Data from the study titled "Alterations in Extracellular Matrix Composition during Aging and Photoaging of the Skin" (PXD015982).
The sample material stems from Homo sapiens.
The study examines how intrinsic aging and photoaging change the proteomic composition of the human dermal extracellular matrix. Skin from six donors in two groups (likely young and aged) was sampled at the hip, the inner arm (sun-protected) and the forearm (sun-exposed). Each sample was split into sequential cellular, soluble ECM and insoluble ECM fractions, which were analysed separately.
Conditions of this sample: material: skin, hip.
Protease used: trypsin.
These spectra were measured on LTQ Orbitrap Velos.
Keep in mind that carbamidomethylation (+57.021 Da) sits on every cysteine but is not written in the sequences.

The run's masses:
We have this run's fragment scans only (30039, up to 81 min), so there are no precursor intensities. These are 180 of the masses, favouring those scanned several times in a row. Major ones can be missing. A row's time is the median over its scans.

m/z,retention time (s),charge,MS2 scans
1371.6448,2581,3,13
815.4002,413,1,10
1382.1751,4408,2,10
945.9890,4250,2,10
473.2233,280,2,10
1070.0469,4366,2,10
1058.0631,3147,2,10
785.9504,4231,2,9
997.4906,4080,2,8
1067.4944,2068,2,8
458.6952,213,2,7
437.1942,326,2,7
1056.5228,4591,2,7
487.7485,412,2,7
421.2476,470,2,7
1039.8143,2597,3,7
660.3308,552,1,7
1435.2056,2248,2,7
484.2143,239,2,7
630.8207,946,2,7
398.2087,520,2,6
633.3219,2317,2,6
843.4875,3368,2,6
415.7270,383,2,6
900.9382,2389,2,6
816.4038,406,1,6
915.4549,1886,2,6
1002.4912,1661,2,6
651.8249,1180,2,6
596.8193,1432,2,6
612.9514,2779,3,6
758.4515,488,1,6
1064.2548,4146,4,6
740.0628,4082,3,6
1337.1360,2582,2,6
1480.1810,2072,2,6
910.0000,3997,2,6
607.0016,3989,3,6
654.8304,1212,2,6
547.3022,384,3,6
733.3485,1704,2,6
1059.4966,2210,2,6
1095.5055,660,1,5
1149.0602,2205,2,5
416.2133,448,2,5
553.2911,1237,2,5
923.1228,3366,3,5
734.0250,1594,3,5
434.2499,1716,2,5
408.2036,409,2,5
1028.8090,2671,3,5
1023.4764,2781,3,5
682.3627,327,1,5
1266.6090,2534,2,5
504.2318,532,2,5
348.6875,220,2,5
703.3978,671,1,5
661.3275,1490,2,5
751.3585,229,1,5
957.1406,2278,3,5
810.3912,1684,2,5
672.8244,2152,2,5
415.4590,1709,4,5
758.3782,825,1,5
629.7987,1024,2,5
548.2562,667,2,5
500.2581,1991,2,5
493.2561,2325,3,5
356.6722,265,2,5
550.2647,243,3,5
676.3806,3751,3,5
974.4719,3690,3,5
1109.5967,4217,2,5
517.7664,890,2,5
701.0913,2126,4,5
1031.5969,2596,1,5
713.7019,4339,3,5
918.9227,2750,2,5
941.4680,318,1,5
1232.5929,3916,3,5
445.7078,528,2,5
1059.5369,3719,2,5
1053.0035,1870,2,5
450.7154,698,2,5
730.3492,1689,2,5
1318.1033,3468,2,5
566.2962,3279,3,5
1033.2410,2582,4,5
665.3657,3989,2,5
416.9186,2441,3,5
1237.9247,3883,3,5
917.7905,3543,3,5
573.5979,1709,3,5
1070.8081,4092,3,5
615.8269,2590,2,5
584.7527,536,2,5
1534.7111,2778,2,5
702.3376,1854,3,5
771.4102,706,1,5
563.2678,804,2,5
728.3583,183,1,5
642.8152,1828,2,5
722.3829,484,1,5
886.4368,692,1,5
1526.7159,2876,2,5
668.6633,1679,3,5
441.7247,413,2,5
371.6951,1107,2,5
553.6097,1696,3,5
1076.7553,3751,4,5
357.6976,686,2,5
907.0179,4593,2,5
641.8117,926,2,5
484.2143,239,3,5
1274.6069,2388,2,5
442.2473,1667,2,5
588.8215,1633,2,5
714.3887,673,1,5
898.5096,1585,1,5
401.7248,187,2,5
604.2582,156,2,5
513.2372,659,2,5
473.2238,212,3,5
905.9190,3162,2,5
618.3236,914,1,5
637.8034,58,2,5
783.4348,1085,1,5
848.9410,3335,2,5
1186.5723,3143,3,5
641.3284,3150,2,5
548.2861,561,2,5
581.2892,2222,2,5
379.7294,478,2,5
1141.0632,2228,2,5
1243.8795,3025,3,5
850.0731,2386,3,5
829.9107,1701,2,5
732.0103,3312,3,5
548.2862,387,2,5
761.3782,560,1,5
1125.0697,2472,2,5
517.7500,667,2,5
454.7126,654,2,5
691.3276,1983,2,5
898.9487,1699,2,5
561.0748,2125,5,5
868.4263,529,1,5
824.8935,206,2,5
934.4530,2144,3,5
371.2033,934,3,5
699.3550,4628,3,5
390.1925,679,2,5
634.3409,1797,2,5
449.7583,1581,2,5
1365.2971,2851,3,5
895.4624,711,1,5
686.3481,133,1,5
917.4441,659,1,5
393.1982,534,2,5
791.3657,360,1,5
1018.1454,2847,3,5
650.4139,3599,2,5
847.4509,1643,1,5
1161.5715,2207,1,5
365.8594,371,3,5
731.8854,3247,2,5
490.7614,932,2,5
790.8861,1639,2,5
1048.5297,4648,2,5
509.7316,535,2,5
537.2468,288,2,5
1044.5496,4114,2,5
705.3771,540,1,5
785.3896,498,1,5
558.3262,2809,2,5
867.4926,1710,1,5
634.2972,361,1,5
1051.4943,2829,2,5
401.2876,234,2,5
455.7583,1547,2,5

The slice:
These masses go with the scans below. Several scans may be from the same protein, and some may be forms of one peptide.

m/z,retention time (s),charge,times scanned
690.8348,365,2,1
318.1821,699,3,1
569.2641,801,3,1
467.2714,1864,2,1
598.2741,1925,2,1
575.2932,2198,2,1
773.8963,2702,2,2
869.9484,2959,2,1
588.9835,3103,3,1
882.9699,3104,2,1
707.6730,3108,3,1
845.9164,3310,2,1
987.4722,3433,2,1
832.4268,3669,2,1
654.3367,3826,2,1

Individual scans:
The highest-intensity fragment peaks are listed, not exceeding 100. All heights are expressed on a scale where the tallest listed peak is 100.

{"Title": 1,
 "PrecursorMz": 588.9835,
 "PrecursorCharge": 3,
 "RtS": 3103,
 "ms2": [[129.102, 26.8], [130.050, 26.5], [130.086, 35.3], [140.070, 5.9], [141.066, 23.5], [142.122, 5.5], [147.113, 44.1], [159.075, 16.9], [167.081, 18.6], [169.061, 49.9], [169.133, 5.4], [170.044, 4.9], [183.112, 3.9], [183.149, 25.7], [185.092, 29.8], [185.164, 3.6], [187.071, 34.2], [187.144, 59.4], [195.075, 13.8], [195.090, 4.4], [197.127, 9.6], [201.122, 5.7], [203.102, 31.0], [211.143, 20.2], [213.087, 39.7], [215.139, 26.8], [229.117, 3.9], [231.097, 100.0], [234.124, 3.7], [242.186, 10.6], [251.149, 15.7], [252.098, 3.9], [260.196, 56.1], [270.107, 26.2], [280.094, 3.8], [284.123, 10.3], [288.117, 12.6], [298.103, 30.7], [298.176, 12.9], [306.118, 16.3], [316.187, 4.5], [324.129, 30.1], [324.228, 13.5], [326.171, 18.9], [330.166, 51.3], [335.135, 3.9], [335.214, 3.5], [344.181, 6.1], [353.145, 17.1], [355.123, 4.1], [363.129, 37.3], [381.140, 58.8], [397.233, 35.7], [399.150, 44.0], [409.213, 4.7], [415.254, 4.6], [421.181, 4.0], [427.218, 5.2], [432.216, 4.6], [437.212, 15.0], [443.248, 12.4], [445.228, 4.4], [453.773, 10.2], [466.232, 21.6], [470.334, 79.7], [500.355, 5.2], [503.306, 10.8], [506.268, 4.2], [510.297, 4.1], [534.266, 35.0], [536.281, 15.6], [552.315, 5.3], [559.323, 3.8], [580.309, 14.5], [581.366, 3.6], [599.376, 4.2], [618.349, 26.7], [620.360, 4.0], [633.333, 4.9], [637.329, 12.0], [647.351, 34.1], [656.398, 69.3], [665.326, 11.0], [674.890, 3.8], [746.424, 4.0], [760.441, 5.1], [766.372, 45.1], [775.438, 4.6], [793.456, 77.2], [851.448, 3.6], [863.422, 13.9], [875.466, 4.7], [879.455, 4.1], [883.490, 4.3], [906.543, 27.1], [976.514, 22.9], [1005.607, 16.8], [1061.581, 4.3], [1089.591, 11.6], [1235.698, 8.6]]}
Fragment annotation:
y1+: 147.113
y2+: 260.196
y3++: 187.144
y4+: 470.334
y5+: 599.376
y6+: 656.398
y7+: 793.456
y7++: 397.233
y8+: 906.543
y8++: 453.773
y9+: 1005.607
y9++: 503.306
y11+: 1235.698
y11++: 618.349
y12++: 674.890
b2+: 187.071
y1-H2O+: 129.102
y1-NH3+: 130.086
y2-H2O+: 242.186
y5-H2O+: 581.366
y7-H2O+: 775.438
b2-H2O+: 169.061
b3-H2O+: 298.103
b4-H2O+: 399.150
a2+: 159.075
a3+: 288.117
int. PI-CO: 183.149
int. HG: 195.090
int. TI-H2O: 197.127
int. EV-CO: 201.122
int. ET-CO: 203.102
int. PI: 211.143
int. ET-H2O: 213.087
int. TI: 215.139
int. EV: 229.117
int. ET: 231.097
int. IH: 251.149
int. GEP: 284.123
int. TIT-H2O: 298.176
int. HGE-H2O: 306.118
int. TIT: 316.187
int. HGE: 324.129
int. PII: 324.228
int. ETI-H2O: 326.171
int. TEV: 330.166
int. ETI: 344.181
int. HGEP: 421.181
int. IHGE: 437.212
int. ITEV: 443.248
int. ETIT: 445.228
Call: EGETITEVIHGEPIIK
Posterior probability: 0.99
Not ruled out: n/a
Source protein: Periostin (POSTN, Q15063)

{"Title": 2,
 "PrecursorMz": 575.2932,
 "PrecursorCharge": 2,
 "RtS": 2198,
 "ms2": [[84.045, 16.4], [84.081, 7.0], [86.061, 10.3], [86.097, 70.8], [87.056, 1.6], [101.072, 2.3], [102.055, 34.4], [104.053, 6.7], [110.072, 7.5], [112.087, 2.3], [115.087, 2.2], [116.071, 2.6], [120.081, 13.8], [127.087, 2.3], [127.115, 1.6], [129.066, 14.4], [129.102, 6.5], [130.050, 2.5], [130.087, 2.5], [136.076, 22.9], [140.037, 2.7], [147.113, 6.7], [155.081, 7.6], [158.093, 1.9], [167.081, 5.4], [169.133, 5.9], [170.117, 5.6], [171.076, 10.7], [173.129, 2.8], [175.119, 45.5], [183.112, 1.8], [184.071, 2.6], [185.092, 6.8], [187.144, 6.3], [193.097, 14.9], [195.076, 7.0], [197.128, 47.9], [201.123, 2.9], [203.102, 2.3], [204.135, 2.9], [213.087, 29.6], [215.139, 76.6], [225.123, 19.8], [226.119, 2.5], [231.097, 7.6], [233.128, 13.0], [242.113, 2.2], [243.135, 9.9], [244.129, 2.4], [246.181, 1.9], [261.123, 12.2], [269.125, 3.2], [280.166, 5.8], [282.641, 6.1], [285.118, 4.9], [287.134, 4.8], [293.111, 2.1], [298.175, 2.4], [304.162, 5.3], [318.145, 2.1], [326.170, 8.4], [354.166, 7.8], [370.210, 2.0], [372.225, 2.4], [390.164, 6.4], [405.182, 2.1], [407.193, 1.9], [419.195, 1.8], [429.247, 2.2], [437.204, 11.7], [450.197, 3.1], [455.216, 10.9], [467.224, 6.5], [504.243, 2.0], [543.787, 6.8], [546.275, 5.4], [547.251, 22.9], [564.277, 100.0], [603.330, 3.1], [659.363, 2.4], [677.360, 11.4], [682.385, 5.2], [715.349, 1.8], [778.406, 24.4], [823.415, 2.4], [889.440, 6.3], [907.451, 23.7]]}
Fragment annotation:
y1+: 175.119
y2+: 304.162
y3+: 467.224
y4+: 564.277
y4++: 282.641
y5+: 677.360
y6+: 778.406
y7+: 907.451
b2+: 243.135
y1-NH3+: 158.093
y2-NH3+: 287.134
y3-NH3+: 450.197
y4-NH3+: 547.251
y7-H2O+: 889.440
b2-H2O+: 225.123
b3-H2O+: 354.166
b4-H2O+: 455.216
a1+: 102.055
a2+: 215.139
int. ET-CO: 203.102
int. ET-H2O: 213.087
int. ET: 231.097
int. PY-CO: 233.128
int. PY: 261.123
int. YE: 293.111
int. PYE: 390.164
Imm-E-H2O: 84.045
Imm-L/I: 86.097
Imm-R-NH3: 112.087
Imm-Y: 136.076
Call: EIETIPYER
Posterior probability: 0.99
Not ruled out: n/a
Source protein: Collagen alpha-6(VI) chain (COL6A6, A6NMZ7)

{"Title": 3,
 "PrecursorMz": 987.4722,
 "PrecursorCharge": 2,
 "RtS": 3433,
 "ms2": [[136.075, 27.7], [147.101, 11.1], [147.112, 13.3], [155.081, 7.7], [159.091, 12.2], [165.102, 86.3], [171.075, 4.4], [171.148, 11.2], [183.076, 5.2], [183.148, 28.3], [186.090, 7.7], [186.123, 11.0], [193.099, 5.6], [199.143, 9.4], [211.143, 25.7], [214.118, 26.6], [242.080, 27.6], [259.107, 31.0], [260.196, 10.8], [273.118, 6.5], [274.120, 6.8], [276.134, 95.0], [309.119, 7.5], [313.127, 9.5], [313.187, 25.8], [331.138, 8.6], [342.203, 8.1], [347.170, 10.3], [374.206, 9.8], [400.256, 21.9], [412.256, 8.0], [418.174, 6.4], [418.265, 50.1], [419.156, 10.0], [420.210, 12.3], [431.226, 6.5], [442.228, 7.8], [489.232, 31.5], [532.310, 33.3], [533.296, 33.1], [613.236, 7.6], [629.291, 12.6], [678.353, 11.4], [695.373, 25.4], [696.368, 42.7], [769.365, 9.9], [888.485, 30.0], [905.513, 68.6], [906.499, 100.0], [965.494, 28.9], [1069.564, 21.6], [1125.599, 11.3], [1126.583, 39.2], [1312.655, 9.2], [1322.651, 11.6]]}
Fragment annotation:
y1+: 147.112
y2+: 260.196
y4+: 418.265
y5+: 533.296
y6+: 696.368
y8+: 906.499
y9+: 1069.564
y10+: 1126.583
y11+: 1312.655
b2+: 276.134
b3+: 347.170
y4-H2O+: 400.256
y6-H2O+: 678.353
y8-H2O+: 888.485
b2-NH3+: 259.107
int. PI-CO: 183.148
int. PI: 211.143
int. SW: 274.120
int. GSW-H2O: 313.127
int. GSW: 331.138
int. YPI: 374.206
int. GYPI: 431.226
int. PIYN(deam): 489.232
Imm-Y: 136.075
Imm-W: 159.091
Call: FQAGNGSWGYPIYN(deam)GTLK
Posterior probability: 0.85
Not ruled out: n/a
Source protein: Plakophilin-1 (PKP1, Q13835)

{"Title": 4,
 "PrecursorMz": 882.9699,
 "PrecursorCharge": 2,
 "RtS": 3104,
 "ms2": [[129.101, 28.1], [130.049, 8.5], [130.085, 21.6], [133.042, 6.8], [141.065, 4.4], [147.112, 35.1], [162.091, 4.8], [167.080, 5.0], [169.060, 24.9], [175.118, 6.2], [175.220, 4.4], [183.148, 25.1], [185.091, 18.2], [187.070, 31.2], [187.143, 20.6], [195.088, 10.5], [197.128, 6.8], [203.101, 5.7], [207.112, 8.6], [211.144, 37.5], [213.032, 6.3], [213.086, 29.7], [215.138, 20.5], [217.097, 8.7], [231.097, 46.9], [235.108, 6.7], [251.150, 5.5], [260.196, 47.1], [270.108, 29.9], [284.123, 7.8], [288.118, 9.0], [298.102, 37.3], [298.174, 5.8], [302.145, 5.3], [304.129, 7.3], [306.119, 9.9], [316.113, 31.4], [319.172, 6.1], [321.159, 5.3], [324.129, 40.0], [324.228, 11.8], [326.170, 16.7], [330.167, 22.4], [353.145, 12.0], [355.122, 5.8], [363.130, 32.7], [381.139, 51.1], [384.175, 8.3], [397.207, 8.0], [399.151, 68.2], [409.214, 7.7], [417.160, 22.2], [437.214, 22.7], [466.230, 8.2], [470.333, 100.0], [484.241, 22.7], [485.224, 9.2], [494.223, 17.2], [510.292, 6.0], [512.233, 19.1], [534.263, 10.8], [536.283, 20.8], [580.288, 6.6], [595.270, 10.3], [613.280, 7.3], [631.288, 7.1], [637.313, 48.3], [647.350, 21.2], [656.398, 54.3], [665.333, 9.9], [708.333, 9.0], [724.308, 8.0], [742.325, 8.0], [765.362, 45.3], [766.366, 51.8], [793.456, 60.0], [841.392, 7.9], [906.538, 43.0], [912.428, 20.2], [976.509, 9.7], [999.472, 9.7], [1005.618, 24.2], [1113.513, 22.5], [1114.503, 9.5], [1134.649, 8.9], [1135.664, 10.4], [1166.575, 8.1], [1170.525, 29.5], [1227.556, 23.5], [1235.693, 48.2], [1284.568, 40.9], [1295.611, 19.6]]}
The same neutral mass as scan 1, at another charge and at about the same time. Recurring here: scan 1's y1+, y2+, y4+, y6+, y7+, y8+, y9+ and y11+.
Fragment annotation:
y1+: 147.112
y2+: 260.196
y4+: 470.333
y6+: 656.398
y7+: 793.456
y8+: 906.538
y9+: 1005.618
y10+: 1134.649
y11+: 1235.693
b2+: 187.070
b3+: 316.113
b4+: 417.160
b6+: 631.288
b11+: 1166.575
b12+: 1295.611
y1-H2O+: 129.101
y1-NH3+: 130.085
b2-H2O+: 169.060
b3-H2O+: 298.102
b4-H2O+: 399.151
b5-H2O+: 512.233
b6-H2O+: 613.280
b7-H2O+: 742.325
b8-H2O+: 841.392
a3+: 288.118
int. GEP: 284.123
int. HGE-H2O: 306.119
int. HGE: 324.129
int. PII: 324.228
int. TEV: 330.167
int. GEPI: 397.207
int. IHGE: 437.214
Call: EGETITEVIHGEPIIK
Posterior probability: 0.99
Not ruled out: n/a
Source protein: Periostin (POSTN, Q15063)
Likely co-fragmented peptide: FSSCGGGGGSFGAGGGFGSR/2 at m/z 883.37, with y1+ 175.118, b2+ 235.108, y3+ 319.172, y9+ 765.362, y10+ 912.428, y14+ 1170.525, y16+ 1284.568

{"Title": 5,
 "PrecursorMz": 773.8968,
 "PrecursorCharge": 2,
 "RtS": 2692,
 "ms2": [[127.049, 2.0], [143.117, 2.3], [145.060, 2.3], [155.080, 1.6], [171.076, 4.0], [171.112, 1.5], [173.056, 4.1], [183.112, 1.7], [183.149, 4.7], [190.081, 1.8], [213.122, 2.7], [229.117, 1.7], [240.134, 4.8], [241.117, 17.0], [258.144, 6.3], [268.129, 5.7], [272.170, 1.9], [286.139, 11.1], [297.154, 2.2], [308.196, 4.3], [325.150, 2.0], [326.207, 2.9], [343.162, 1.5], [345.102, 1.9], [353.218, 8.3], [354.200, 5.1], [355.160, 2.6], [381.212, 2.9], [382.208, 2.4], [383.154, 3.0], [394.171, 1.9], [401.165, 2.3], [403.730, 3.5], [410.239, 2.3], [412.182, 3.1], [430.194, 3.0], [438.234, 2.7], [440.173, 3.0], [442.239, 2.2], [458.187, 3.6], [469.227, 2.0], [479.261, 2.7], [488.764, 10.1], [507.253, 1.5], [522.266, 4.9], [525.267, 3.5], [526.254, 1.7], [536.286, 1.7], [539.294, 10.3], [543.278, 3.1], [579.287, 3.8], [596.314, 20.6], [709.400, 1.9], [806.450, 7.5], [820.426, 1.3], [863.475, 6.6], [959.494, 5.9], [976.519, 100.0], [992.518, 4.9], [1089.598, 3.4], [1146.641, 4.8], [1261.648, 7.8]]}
Fragment annotation: nothing assigned
Call: no peptide assigned

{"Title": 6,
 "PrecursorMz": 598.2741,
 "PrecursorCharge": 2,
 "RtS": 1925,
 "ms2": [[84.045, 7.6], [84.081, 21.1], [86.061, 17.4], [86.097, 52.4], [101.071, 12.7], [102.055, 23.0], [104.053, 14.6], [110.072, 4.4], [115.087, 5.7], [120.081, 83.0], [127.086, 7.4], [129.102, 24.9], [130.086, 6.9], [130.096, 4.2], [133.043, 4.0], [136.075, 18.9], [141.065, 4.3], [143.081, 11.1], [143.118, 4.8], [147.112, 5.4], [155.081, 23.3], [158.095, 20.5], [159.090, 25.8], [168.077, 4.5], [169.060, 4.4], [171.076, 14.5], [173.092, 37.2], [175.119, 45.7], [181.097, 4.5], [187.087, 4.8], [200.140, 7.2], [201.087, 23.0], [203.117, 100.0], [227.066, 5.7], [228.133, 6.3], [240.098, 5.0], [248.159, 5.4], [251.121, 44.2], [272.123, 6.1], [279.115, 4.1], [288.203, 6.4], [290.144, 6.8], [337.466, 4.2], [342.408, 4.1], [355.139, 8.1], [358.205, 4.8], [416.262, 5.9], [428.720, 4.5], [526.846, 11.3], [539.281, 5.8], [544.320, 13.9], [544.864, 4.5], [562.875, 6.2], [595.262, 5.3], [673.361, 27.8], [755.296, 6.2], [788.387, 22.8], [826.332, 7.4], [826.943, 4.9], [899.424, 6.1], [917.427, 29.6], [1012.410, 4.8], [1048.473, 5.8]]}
Fragment annotation:
y1+: 175.119
y2+: 288.203
y3+: 416.262
y4+: 544.320
y5+: 673.361
y6+: 788.387
y7+: 917.427
y8+: 1048.473
b2+: 279.115
y1-NH3+: 158.095
y7-H2O+: 899.424
a2+: 251.121
Imm-E-H2O: 84.045
Imm-L/I: 86.097
Imm-Q: 101.071
Imm-E: 102.055
Imm-M: 104.053
Imm-F: 120.081
Call: FMEDEQQLR
Posterior probability: 0.99
Not ruled out: n/a
Source protein: Trichohyalin (TCHH, Q07283)

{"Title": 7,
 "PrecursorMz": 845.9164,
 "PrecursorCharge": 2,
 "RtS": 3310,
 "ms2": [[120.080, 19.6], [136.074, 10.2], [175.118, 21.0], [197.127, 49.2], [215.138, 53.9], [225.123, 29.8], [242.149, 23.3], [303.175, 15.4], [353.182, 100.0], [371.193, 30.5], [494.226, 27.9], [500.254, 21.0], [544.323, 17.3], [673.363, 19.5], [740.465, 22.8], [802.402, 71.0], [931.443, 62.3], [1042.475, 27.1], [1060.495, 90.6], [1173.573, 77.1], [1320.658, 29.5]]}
Fragment annotation:
y1+: 175.118
y2+: 303.175
y4+: 544.323
y5+: 673.363
y6+: 802.402
y7+: 931.443
y8+: 1060.495
y9+: 1173.573
y10+: 1320.658
b3+: 371.193
y8-H2O+: 1042.475
b2-H2O+: 225.123
b3-H2O+: 353.182
b4-H2O+: 500.254
a2+: 215.138
int. LQ: 242.149
Imm-F: 120.080
Call: ELQFLEEEEQLQR
Posterior probability: 0.99
Not ruled out: n/a
Source protein: Trichohyalin (TCHH, Q07283)

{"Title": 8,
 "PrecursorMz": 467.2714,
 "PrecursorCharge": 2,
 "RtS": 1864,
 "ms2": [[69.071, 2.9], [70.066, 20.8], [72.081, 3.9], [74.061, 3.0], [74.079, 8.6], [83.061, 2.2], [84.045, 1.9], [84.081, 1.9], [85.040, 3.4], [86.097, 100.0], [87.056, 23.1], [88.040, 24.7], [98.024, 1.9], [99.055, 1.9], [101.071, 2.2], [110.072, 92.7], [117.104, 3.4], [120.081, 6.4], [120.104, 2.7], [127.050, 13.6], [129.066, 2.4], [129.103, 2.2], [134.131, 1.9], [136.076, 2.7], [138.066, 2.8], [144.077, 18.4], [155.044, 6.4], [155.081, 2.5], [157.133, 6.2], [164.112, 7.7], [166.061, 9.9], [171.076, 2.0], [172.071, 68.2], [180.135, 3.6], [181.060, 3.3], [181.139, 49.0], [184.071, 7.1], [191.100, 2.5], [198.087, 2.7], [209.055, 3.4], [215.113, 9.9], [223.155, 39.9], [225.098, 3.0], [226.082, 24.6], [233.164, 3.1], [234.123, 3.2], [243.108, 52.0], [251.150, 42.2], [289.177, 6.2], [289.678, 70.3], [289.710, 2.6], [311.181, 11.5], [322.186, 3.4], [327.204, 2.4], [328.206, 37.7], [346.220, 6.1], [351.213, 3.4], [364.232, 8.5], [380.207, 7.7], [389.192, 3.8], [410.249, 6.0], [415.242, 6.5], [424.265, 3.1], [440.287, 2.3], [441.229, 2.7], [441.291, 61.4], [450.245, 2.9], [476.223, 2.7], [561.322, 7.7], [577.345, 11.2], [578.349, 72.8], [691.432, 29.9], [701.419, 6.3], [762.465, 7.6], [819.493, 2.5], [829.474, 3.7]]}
Fragment annotation:
y1+: 181.139
y2+: 328.206
y3+: 441.291
y4+: 578.349
y4++: 289.678
y5+: 691.432
y5++: 346.220
y6+: 762.465
y7+: 819.493
y7++: 410.249
b2+: 172.071
b3+: 243.108
y1-NH3+: 164.112
y2-NH3+: 311.181
y3-NH3+: 424.265
y4-NH3+: 561.322
b2-NH3+: 155.044
b3-H2O+: 225.098
b3-NH3+: 226.082
b5-NH3+: 476.223
a1+: 87.056
a2+: 144.077
a3+: 215.113
int. GA-CO: 101.071
int. GA: 129.066
int. IH-CO: 223.155
int. IH: 251.150
int. AIH: 322.186
int. IHI: 364.232
Imm-L/I: 86.097
Imm-H: 110.072
Imm-F: 120.081
Call: NGAIHIFR(+6)
Posterior probability: 0.99
Not ruled out: n/a
Source protein: Periostin (POSTN, Q15063)

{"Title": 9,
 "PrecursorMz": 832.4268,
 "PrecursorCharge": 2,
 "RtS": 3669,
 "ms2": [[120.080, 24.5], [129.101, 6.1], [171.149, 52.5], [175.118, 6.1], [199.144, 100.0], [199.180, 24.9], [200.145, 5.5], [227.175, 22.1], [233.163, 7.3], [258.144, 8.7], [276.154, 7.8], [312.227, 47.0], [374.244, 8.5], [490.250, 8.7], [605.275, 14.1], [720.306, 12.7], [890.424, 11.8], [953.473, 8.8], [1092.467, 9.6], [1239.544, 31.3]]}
Fragment annotation:
y2+: 276.154
y4+: 490.250
y5+: 605.275
y6+: 720.306
y8+: 890.424
y10+: 1092.467
y11+: 1239.544
b2+: 199.144
b3+: 312.227
y1-H2O+: 129.101
y2-H2O+: 258.144
a2+: 171.149
int. LL-CO: 199.180
int. LL: 227.175
int. LLF: 374.244
Imm-F: 120.080
b2+ isotope: 200.145
Call: VVLLFSDGLDDDVEK
Posterior probability: 0.99
Not ruled out: n/a
Source protein: Collagen alpha-6(VI) chain (COL6A6, A6NMZ7)

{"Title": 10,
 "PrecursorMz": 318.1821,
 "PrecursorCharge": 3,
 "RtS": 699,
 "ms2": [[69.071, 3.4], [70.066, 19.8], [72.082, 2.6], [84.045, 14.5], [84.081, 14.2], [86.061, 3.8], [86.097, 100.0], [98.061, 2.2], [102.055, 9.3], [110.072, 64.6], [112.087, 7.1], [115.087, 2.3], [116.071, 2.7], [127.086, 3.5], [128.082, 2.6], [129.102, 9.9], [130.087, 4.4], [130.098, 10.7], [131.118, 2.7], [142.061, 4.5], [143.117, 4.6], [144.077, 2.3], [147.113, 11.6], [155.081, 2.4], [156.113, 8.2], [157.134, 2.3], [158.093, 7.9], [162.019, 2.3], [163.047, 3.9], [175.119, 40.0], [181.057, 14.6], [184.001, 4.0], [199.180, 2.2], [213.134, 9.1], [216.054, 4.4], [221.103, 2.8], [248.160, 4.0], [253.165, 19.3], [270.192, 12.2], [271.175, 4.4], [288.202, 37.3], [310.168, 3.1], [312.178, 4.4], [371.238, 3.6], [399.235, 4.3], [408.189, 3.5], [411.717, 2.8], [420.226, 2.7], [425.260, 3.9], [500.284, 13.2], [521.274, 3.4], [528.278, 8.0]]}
Fragment annotation:
y1+: 175.119
y2+: 288.202
y3+: 425.260
y3++: 213.134
y6++: 420.226
b2+: 270.192
b3+: 399.235
b4+: 528.278
y1-NH3+: 158.093
y2-NH3+: 271.175
y6-NH3++: 411.717
b2-NH3+: 253.165
b2-NH3++: 127.086
a3+: 371.238
a4+: 500.284
precursor-H2O+++: 312.178
Imm-E-H2O: 84.045
Imm-L/I: 86.097
Imm-E: 102.055
Imm-H: 110.072
Imm-R-NH3: 112.087
Call: LREEHIR
Posterior probability: 0.99
Not ruled out: n/a
Source protein: Collagen alpha-6(VI) chain (COL6A6, A6NMZ7) (or a close relative)

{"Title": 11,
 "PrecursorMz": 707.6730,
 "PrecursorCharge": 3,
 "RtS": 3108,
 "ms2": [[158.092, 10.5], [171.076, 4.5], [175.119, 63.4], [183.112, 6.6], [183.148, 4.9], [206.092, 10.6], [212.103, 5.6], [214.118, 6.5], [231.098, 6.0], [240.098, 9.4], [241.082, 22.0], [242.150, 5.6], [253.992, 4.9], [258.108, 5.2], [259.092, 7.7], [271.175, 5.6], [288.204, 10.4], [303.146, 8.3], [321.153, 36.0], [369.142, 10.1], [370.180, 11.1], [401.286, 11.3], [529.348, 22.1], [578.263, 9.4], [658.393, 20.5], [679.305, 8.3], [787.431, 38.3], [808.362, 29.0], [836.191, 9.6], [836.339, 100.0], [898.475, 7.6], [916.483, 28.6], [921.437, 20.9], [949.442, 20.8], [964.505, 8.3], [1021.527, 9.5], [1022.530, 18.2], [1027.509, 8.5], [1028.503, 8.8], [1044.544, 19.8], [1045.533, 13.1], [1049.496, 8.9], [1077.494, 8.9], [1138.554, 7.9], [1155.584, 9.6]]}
Fragment annotation:
y1+: 175.119
y2+: 288.204
y3+: 401.286
y4+: 529.348
y5+: 658.393
y6+: 787.431
y7+: 916.483
y8+: 1044.544
b4+: 578.263
b6+: 836.339
b7+: 949.442
b8+: 1077.494
y1-NH3+: 158.092
y2-NH3+: 271.175
y7-H2O+: 898.475
y8-NH3+: 1027.509
y9-NH3+: 1155.584
b2-NH3+: 303.146
a7+: 921.437
a8+: 1049.496
int. EE-CO: 231.098
int. QE-H2O: 240.098
int. EE-H2O: 241.082
int. LQ: 242.150
int. QE: 258.108
int. EE: 259.092
y8-NH3+ isotope: 1028.503
Call: YREEEELQQEEEQLLR
Posterior probability: 0.99
Not ruled out: n/a
Source protein: Trichohyalin (TCHH, Q07283)

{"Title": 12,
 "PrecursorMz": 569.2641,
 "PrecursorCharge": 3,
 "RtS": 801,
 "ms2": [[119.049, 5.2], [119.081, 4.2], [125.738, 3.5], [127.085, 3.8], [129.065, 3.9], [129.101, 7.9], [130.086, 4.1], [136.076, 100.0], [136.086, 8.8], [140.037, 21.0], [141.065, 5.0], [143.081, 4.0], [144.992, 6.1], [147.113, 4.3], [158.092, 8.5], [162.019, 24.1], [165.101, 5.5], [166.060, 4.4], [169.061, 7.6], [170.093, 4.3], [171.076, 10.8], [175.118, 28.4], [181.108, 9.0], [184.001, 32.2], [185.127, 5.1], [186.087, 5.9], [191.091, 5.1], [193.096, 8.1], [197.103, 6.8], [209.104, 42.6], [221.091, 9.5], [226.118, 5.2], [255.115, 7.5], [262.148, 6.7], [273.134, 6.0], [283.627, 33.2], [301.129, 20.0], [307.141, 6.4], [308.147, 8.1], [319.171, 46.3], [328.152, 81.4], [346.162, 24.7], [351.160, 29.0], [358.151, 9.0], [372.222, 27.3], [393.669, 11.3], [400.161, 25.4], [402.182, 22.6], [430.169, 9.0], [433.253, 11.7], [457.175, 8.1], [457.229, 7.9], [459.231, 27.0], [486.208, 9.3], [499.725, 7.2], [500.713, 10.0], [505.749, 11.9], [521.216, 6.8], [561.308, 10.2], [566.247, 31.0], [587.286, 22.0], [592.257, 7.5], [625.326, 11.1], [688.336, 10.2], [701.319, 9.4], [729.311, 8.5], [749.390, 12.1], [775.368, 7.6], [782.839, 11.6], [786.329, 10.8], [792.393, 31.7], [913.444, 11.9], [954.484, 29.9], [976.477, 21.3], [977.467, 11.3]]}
Fragment annotation:
y1+: 175.118
y2+: 262.148
y3+: 319.171
y7+: 792.393
y9+: 977.467
b2+: 209.104
b3+: 346.162
b4++: 255.115
b5+: 566.247
b5++: 283.627
b6+: 729.311
b7+: 786.329
b7++: 393.669
y1-NH3+: 158.092
y5-NH3+: 587.286
y6-NH3+: 688.336
y7-NH3+: 775.368
b2-H2O+: 191.091
b3-H2O+: 328.152
a2+: 181.108
int. GQ: 186.087
int. YG-CO: 193.096
int. YG: 221.091
int. HY-CO: 273.134
int. HY: 301.129
int. HYG: 358.151
int. HYGY: 521.216
Imm-Y: 136.076
Call: HAHYGYGQSTQ(deam)RGSR
Posterior probability: 0.90
Not ruled out: n/a
Source protein: Filaggrin-2 (FLG2, Q5D862)

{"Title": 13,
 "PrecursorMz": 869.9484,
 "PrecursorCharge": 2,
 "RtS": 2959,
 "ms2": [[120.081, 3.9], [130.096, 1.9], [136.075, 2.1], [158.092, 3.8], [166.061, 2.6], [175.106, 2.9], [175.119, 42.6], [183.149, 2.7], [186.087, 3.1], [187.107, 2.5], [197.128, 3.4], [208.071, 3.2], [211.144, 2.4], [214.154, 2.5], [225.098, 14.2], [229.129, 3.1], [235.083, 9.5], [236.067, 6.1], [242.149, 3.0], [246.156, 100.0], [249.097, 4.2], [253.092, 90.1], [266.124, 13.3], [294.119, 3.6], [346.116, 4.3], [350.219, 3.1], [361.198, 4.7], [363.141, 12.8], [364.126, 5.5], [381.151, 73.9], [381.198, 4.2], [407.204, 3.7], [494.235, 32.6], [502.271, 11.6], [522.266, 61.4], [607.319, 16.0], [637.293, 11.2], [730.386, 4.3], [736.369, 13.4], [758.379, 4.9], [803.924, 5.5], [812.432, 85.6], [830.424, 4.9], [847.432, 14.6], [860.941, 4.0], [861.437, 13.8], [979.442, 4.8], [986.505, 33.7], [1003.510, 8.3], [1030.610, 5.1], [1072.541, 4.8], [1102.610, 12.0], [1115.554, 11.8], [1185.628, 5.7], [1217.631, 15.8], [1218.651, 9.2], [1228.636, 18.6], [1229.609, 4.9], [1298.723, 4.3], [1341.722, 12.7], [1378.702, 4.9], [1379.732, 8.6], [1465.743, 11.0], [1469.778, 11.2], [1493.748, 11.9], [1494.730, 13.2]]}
Fragment annotation:
y1+: 175.119
y2+: 246.156
y4+: 522.266
y5+: 637.293
y8++: 502.271
y13++: 812.432
b2+: 253.092
b3+: 381.151
b4+: 494.235
b5+: 607.319
b6+: 736.369
b9+: 1102.610
b10+: 1217.631
b12+: 1493.748
y1-NH3+: 158.092
y2-NH3+: 229.129
y8-NH3+: 986.505
y9-NH3+: 1115.554
y10-NH3+: 1228.636
y11-NH3+: 1341.722
y12-NH3+: 1469.778
y13-NH3++: 803.924
b2-H2O+: 235.083
b3-H2O+: 363.141
b3-NH3+: 364.126
a2+: 225.098
a12+: 1465.743
precursor-H2O++: 860.941
precursor-NH3++: 861.437
int. PI-CO: 183.149
int. PI: 211.144
int. QL-CO: 214.154
int. QL: 242.149
int. HQ: 266.124
int. PIRDFE: 758.379
Imm-F: 120.081
Call: DHQLLEPIRDFEAR
Posterior probability: 0.99
Not ruled out: n/a
Source protein: Tripartite motif-containing protein 29 (TRIM29, Q14134)

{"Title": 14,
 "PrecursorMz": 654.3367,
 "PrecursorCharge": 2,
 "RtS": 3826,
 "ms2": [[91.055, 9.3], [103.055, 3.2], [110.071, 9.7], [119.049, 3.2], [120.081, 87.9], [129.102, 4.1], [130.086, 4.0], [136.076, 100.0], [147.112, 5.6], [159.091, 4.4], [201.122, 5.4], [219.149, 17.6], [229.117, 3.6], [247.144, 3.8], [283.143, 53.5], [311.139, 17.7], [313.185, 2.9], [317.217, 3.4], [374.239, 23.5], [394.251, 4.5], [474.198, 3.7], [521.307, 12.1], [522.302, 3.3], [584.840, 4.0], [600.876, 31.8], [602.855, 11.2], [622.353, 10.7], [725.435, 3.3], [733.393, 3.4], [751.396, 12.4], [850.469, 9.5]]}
Fragment annotation:
y1+: 147.112
y3+: 317.217
y4+: 374.239
y5+: 521.307
y6+: 622.353
y7+: 751.396
y8+: 850.469
b2+: 311.139
y1-H2O+: 129.102
y1-NH3+: 130.086
a2+: 283.143
int. VE-CO: 201.122
int. FV-CO: 219.149
int. VE: 229.117
int. FV: 247.144
Imm-F: 120.081
Imm-Y: 136.076
Call: YFFVETFGGLK
Posterior probability: 0.99
Not ruled out: n/a
Source protein: Collagen alpha-6(VI) chain (COL6A6, A6NMZ7)

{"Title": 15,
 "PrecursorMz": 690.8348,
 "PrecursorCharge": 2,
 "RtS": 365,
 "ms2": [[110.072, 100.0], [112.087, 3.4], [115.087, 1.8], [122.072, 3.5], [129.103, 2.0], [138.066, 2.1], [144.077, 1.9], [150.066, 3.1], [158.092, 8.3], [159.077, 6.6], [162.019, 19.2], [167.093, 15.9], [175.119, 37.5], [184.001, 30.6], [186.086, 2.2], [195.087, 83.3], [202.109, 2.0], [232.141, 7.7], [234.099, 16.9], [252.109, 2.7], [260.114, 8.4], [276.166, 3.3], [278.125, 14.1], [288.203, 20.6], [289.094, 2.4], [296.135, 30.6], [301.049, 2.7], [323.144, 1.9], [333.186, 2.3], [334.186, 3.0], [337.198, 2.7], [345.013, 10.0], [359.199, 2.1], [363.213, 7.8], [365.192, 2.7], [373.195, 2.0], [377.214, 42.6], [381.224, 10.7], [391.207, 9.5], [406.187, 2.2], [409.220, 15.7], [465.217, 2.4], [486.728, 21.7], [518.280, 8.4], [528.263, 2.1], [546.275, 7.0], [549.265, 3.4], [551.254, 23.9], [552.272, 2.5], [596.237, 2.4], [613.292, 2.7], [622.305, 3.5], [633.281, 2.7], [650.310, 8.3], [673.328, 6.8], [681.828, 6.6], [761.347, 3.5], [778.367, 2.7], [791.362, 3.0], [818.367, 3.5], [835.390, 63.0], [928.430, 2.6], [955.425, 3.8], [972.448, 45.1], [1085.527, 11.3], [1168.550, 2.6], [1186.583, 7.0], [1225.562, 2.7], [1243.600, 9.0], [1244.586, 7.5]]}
Fragment annotation:
y1+: 175.119
y2+: 276.166
y3+: 377.214
y5+: 549.265
y6+: 650.310
y7+: 778.367
y8+: 835.390
y9+: 972.448
y9++: 486.728
y10+: 1085.527
y11+: 1186.583
y12+: 1243.600
y12++: 622.305
b2+: 195.087
b3+: 296.135
b4+: 409.220
b5+: 546.275
y1-NH3+: 158.092
y3-H2O+: 359.199
y6-NH3+: 633.281
y7-NH3+: 761.347
y8-NH3+: 818.367
y9-NH3+: 955.425
b3-H2O+: 278.125
b4-H2O+: 391.207
b5-H2O+: 528.263
a2+: 167.093
a4+: 381.224
a5+: 518.280
precursor-H2O++: 681.828
int. GT: 159.077
int. GQ: 186.086
int. HGQ: 323.144
Imm-H: 110.072
Imm-R-NH3: 112.087
Call: HGTIHGQTGDTTR
Posterior probability: 0.99
Not ruled out: n/a
Source protein: Filaggrin-2 (FLG2, Q5D862)

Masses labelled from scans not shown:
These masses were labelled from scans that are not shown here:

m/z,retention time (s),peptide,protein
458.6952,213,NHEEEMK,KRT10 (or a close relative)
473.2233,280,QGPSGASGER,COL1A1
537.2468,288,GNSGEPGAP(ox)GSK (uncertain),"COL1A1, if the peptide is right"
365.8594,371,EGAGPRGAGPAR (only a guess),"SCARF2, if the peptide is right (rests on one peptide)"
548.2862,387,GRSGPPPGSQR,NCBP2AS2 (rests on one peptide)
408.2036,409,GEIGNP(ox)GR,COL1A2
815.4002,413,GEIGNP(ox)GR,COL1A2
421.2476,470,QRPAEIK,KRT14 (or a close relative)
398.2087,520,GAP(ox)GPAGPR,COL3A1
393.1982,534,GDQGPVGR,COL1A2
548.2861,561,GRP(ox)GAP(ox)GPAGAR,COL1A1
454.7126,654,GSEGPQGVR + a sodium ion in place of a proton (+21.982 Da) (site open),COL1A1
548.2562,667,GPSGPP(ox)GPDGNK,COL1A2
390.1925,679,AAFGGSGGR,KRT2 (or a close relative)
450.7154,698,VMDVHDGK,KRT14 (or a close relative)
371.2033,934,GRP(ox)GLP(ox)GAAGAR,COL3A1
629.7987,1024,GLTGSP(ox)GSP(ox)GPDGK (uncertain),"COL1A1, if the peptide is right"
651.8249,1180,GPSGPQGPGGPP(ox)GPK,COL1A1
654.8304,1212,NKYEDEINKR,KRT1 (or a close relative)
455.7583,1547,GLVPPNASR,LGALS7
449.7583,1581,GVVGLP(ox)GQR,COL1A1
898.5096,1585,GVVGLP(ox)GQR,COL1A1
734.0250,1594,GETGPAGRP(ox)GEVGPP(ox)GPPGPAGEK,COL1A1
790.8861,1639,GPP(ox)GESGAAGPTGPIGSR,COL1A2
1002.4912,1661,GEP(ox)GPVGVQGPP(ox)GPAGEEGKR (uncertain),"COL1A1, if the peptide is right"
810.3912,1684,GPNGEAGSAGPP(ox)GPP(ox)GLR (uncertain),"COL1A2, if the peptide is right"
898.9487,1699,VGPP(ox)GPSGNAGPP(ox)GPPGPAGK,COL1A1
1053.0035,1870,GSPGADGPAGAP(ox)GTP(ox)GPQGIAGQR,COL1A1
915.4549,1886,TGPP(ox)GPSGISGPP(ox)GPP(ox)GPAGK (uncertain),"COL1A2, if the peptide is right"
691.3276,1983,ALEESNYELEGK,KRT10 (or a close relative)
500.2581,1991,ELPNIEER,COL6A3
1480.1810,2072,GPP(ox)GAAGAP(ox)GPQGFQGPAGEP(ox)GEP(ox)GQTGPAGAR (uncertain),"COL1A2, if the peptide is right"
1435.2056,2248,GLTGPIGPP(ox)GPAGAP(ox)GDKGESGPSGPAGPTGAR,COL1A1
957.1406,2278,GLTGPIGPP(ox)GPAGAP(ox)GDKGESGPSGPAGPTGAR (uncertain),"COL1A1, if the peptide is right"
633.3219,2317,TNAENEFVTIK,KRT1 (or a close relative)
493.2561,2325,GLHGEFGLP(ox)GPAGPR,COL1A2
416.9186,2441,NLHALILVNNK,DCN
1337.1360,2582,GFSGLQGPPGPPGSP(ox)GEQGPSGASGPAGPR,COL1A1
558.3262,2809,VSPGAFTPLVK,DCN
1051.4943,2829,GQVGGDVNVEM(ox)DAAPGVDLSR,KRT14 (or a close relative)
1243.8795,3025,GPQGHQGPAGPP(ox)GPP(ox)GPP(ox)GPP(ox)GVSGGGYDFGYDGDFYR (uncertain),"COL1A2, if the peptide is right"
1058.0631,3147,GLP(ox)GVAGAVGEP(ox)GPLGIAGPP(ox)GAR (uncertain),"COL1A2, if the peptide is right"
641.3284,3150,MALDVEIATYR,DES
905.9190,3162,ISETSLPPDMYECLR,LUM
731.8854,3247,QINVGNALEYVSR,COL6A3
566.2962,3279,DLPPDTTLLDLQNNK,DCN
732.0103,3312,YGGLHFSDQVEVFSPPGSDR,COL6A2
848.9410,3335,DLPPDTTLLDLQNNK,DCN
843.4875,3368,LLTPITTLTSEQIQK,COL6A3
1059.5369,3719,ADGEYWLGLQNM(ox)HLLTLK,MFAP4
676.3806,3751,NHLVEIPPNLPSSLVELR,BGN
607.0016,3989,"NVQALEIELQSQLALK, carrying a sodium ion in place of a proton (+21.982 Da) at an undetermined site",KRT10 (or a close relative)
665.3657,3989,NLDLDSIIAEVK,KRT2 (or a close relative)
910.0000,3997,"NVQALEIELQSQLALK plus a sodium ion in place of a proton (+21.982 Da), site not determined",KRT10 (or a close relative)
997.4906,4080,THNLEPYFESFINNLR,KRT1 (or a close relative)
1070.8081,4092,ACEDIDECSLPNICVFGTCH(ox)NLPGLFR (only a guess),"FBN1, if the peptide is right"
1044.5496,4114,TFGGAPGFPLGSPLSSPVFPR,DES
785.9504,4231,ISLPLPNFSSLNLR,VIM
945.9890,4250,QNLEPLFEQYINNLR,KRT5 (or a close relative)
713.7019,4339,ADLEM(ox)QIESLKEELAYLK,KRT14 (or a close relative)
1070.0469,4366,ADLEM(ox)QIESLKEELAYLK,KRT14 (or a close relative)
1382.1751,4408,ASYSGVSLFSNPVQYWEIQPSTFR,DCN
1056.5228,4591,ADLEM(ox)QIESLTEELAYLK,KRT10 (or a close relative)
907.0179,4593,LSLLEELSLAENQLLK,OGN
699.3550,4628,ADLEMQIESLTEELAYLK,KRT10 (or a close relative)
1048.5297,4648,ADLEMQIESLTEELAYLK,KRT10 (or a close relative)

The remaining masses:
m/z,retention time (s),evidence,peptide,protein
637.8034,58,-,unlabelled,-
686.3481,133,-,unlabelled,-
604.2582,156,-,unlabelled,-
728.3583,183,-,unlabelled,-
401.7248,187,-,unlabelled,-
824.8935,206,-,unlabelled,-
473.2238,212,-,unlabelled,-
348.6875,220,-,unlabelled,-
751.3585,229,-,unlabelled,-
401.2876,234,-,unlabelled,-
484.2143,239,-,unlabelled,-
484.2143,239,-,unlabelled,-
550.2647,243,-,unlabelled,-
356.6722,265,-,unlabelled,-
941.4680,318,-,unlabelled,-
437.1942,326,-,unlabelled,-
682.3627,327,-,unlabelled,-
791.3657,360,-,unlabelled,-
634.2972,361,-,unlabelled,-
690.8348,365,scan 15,HGTIHGQTGDTTR,FLG2
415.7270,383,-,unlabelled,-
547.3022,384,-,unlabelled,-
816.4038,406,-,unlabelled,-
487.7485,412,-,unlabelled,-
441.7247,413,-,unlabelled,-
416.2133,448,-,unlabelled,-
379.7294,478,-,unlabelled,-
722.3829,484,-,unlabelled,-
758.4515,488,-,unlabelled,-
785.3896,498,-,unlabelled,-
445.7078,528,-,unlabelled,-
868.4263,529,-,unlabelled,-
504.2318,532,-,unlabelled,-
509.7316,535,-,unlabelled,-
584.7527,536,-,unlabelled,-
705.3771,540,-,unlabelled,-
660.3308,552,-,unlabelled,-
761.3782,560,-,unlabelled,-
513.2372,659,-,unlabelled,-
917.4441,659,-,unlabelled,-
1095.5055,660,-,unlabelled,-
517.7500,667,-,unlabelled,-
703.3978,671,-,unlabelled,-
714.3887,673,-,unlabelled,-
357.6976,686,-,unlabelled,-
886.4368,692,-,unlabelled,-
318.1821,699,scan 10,LREEHIR,COL6A6 (or a close relative)
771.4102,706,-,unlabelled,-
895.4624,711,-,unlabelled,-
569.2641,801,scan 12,HAHYGYGQSTQ(deam)RGSR,FLG2
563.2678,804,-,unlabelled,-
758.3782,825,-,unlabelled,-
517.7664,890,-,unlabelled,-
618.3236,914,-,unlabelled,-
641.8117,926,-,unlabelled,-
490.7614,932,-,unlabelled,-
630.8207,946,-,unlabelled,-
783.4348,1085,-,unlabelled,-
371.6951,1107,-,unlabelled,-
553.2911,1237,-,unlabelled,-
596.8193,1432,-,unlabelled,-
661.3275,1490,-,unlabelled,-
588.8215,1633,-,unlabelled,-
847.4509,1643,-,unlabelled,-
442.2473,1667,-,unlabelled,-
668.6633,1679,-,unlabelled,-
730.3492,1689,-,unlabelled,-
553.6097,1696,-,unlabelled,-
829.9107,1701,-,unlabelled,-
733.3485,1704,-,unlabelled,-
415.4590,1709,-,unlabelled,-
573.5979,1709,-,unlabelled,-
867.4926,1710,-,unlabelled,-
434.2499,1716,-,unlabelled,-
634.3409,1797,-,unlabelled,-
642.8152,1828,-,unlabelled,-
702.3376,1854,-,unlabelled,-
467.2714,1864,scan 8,NGAIHIFR(+6),POSTN
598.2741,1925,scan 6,FMEDEQQLR,TCHH
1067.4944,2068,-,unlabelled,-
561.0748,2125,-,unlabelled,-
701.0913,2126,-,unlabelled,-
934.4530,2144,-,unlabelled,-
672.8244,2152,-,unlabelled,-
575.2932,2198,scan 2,EIETIPYER,COL6A6
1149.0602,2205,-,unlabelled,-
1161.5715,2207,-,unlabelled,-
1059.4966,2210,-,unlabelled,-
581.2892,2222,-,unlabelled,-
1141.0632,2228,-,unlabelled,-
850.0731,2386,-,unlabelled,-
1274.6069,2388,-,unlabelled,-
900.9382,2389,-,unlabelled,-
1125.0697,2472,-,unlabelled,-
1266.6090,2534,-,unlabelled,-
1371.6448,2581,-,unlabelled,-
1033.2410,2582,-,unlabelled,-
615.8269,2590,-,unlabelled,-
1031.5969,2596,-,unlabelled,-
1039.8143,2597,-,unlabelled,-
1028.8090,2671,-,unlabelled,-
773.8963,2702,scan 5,unlabelled,-
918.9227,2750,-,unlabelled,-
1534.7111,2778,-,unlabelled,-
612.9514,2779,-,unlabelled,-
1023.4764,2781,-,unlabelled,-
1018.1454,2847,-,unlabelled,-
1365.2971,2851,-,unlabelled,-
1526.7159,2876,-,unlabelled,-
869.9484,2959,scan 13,DHQLLEPIRDFEAR,TRIM29
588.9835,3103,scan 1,EGETITEVIHGEPIIK,POSTN
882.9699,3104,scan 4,EGETITEVIHGEPIIK,POSTN
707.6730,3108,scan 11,YREEEELQQEEEQLLR,TCHH
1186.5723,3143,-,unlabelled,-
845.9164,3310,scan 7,ELQFLEEEEQLQR,TCHH
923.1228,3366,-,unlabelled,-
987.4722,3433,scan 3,FQAGNGSWGYPIYN(deam)GTLK,PKP1
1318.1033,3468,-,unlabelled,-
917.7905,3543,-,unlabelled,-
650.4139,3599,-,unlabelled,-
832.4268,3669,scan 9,VVLLFSDGLDDDVEK,COL6A6
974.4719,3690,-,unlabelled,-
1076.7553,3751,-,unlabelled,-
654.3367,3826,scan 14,YFFVETFGGLK,COL6A6
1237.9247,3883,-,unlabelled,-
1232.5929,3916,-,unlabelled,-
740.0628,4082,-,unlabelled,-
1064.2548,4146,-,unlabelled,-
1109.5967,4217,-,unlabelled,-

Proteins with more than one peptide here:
- Scans 1, 4 and 8: 2 peptides of Periostin (POSTN, Q15063). These scans cover residues 482-489 and 716-731 of its 836 residues.
- Scans 2, 9, 10 and 14: 4 peptides of Collagen alpha-6(VI) chain (COL6A6, A6NMZ7). These scans cover residues 560-566, 966-976, 1298-1312 and 1827-1835 of its 2263 residues. 1 of the peptides could also come from a close relative.
- Scans 6, 7 and 11: 3 peptides of Trichohyalin (TCHH, Q07283). These scans cover residues 830-842, 990-1005 and 1597-1605 of its 1943 residues.
- Scans 12 and 15: 2 peptides of Filaggrin-2 (FLG2, Q5D862). These scans cover residues 1767-1779 and 2232-2246 of its 2391 residues.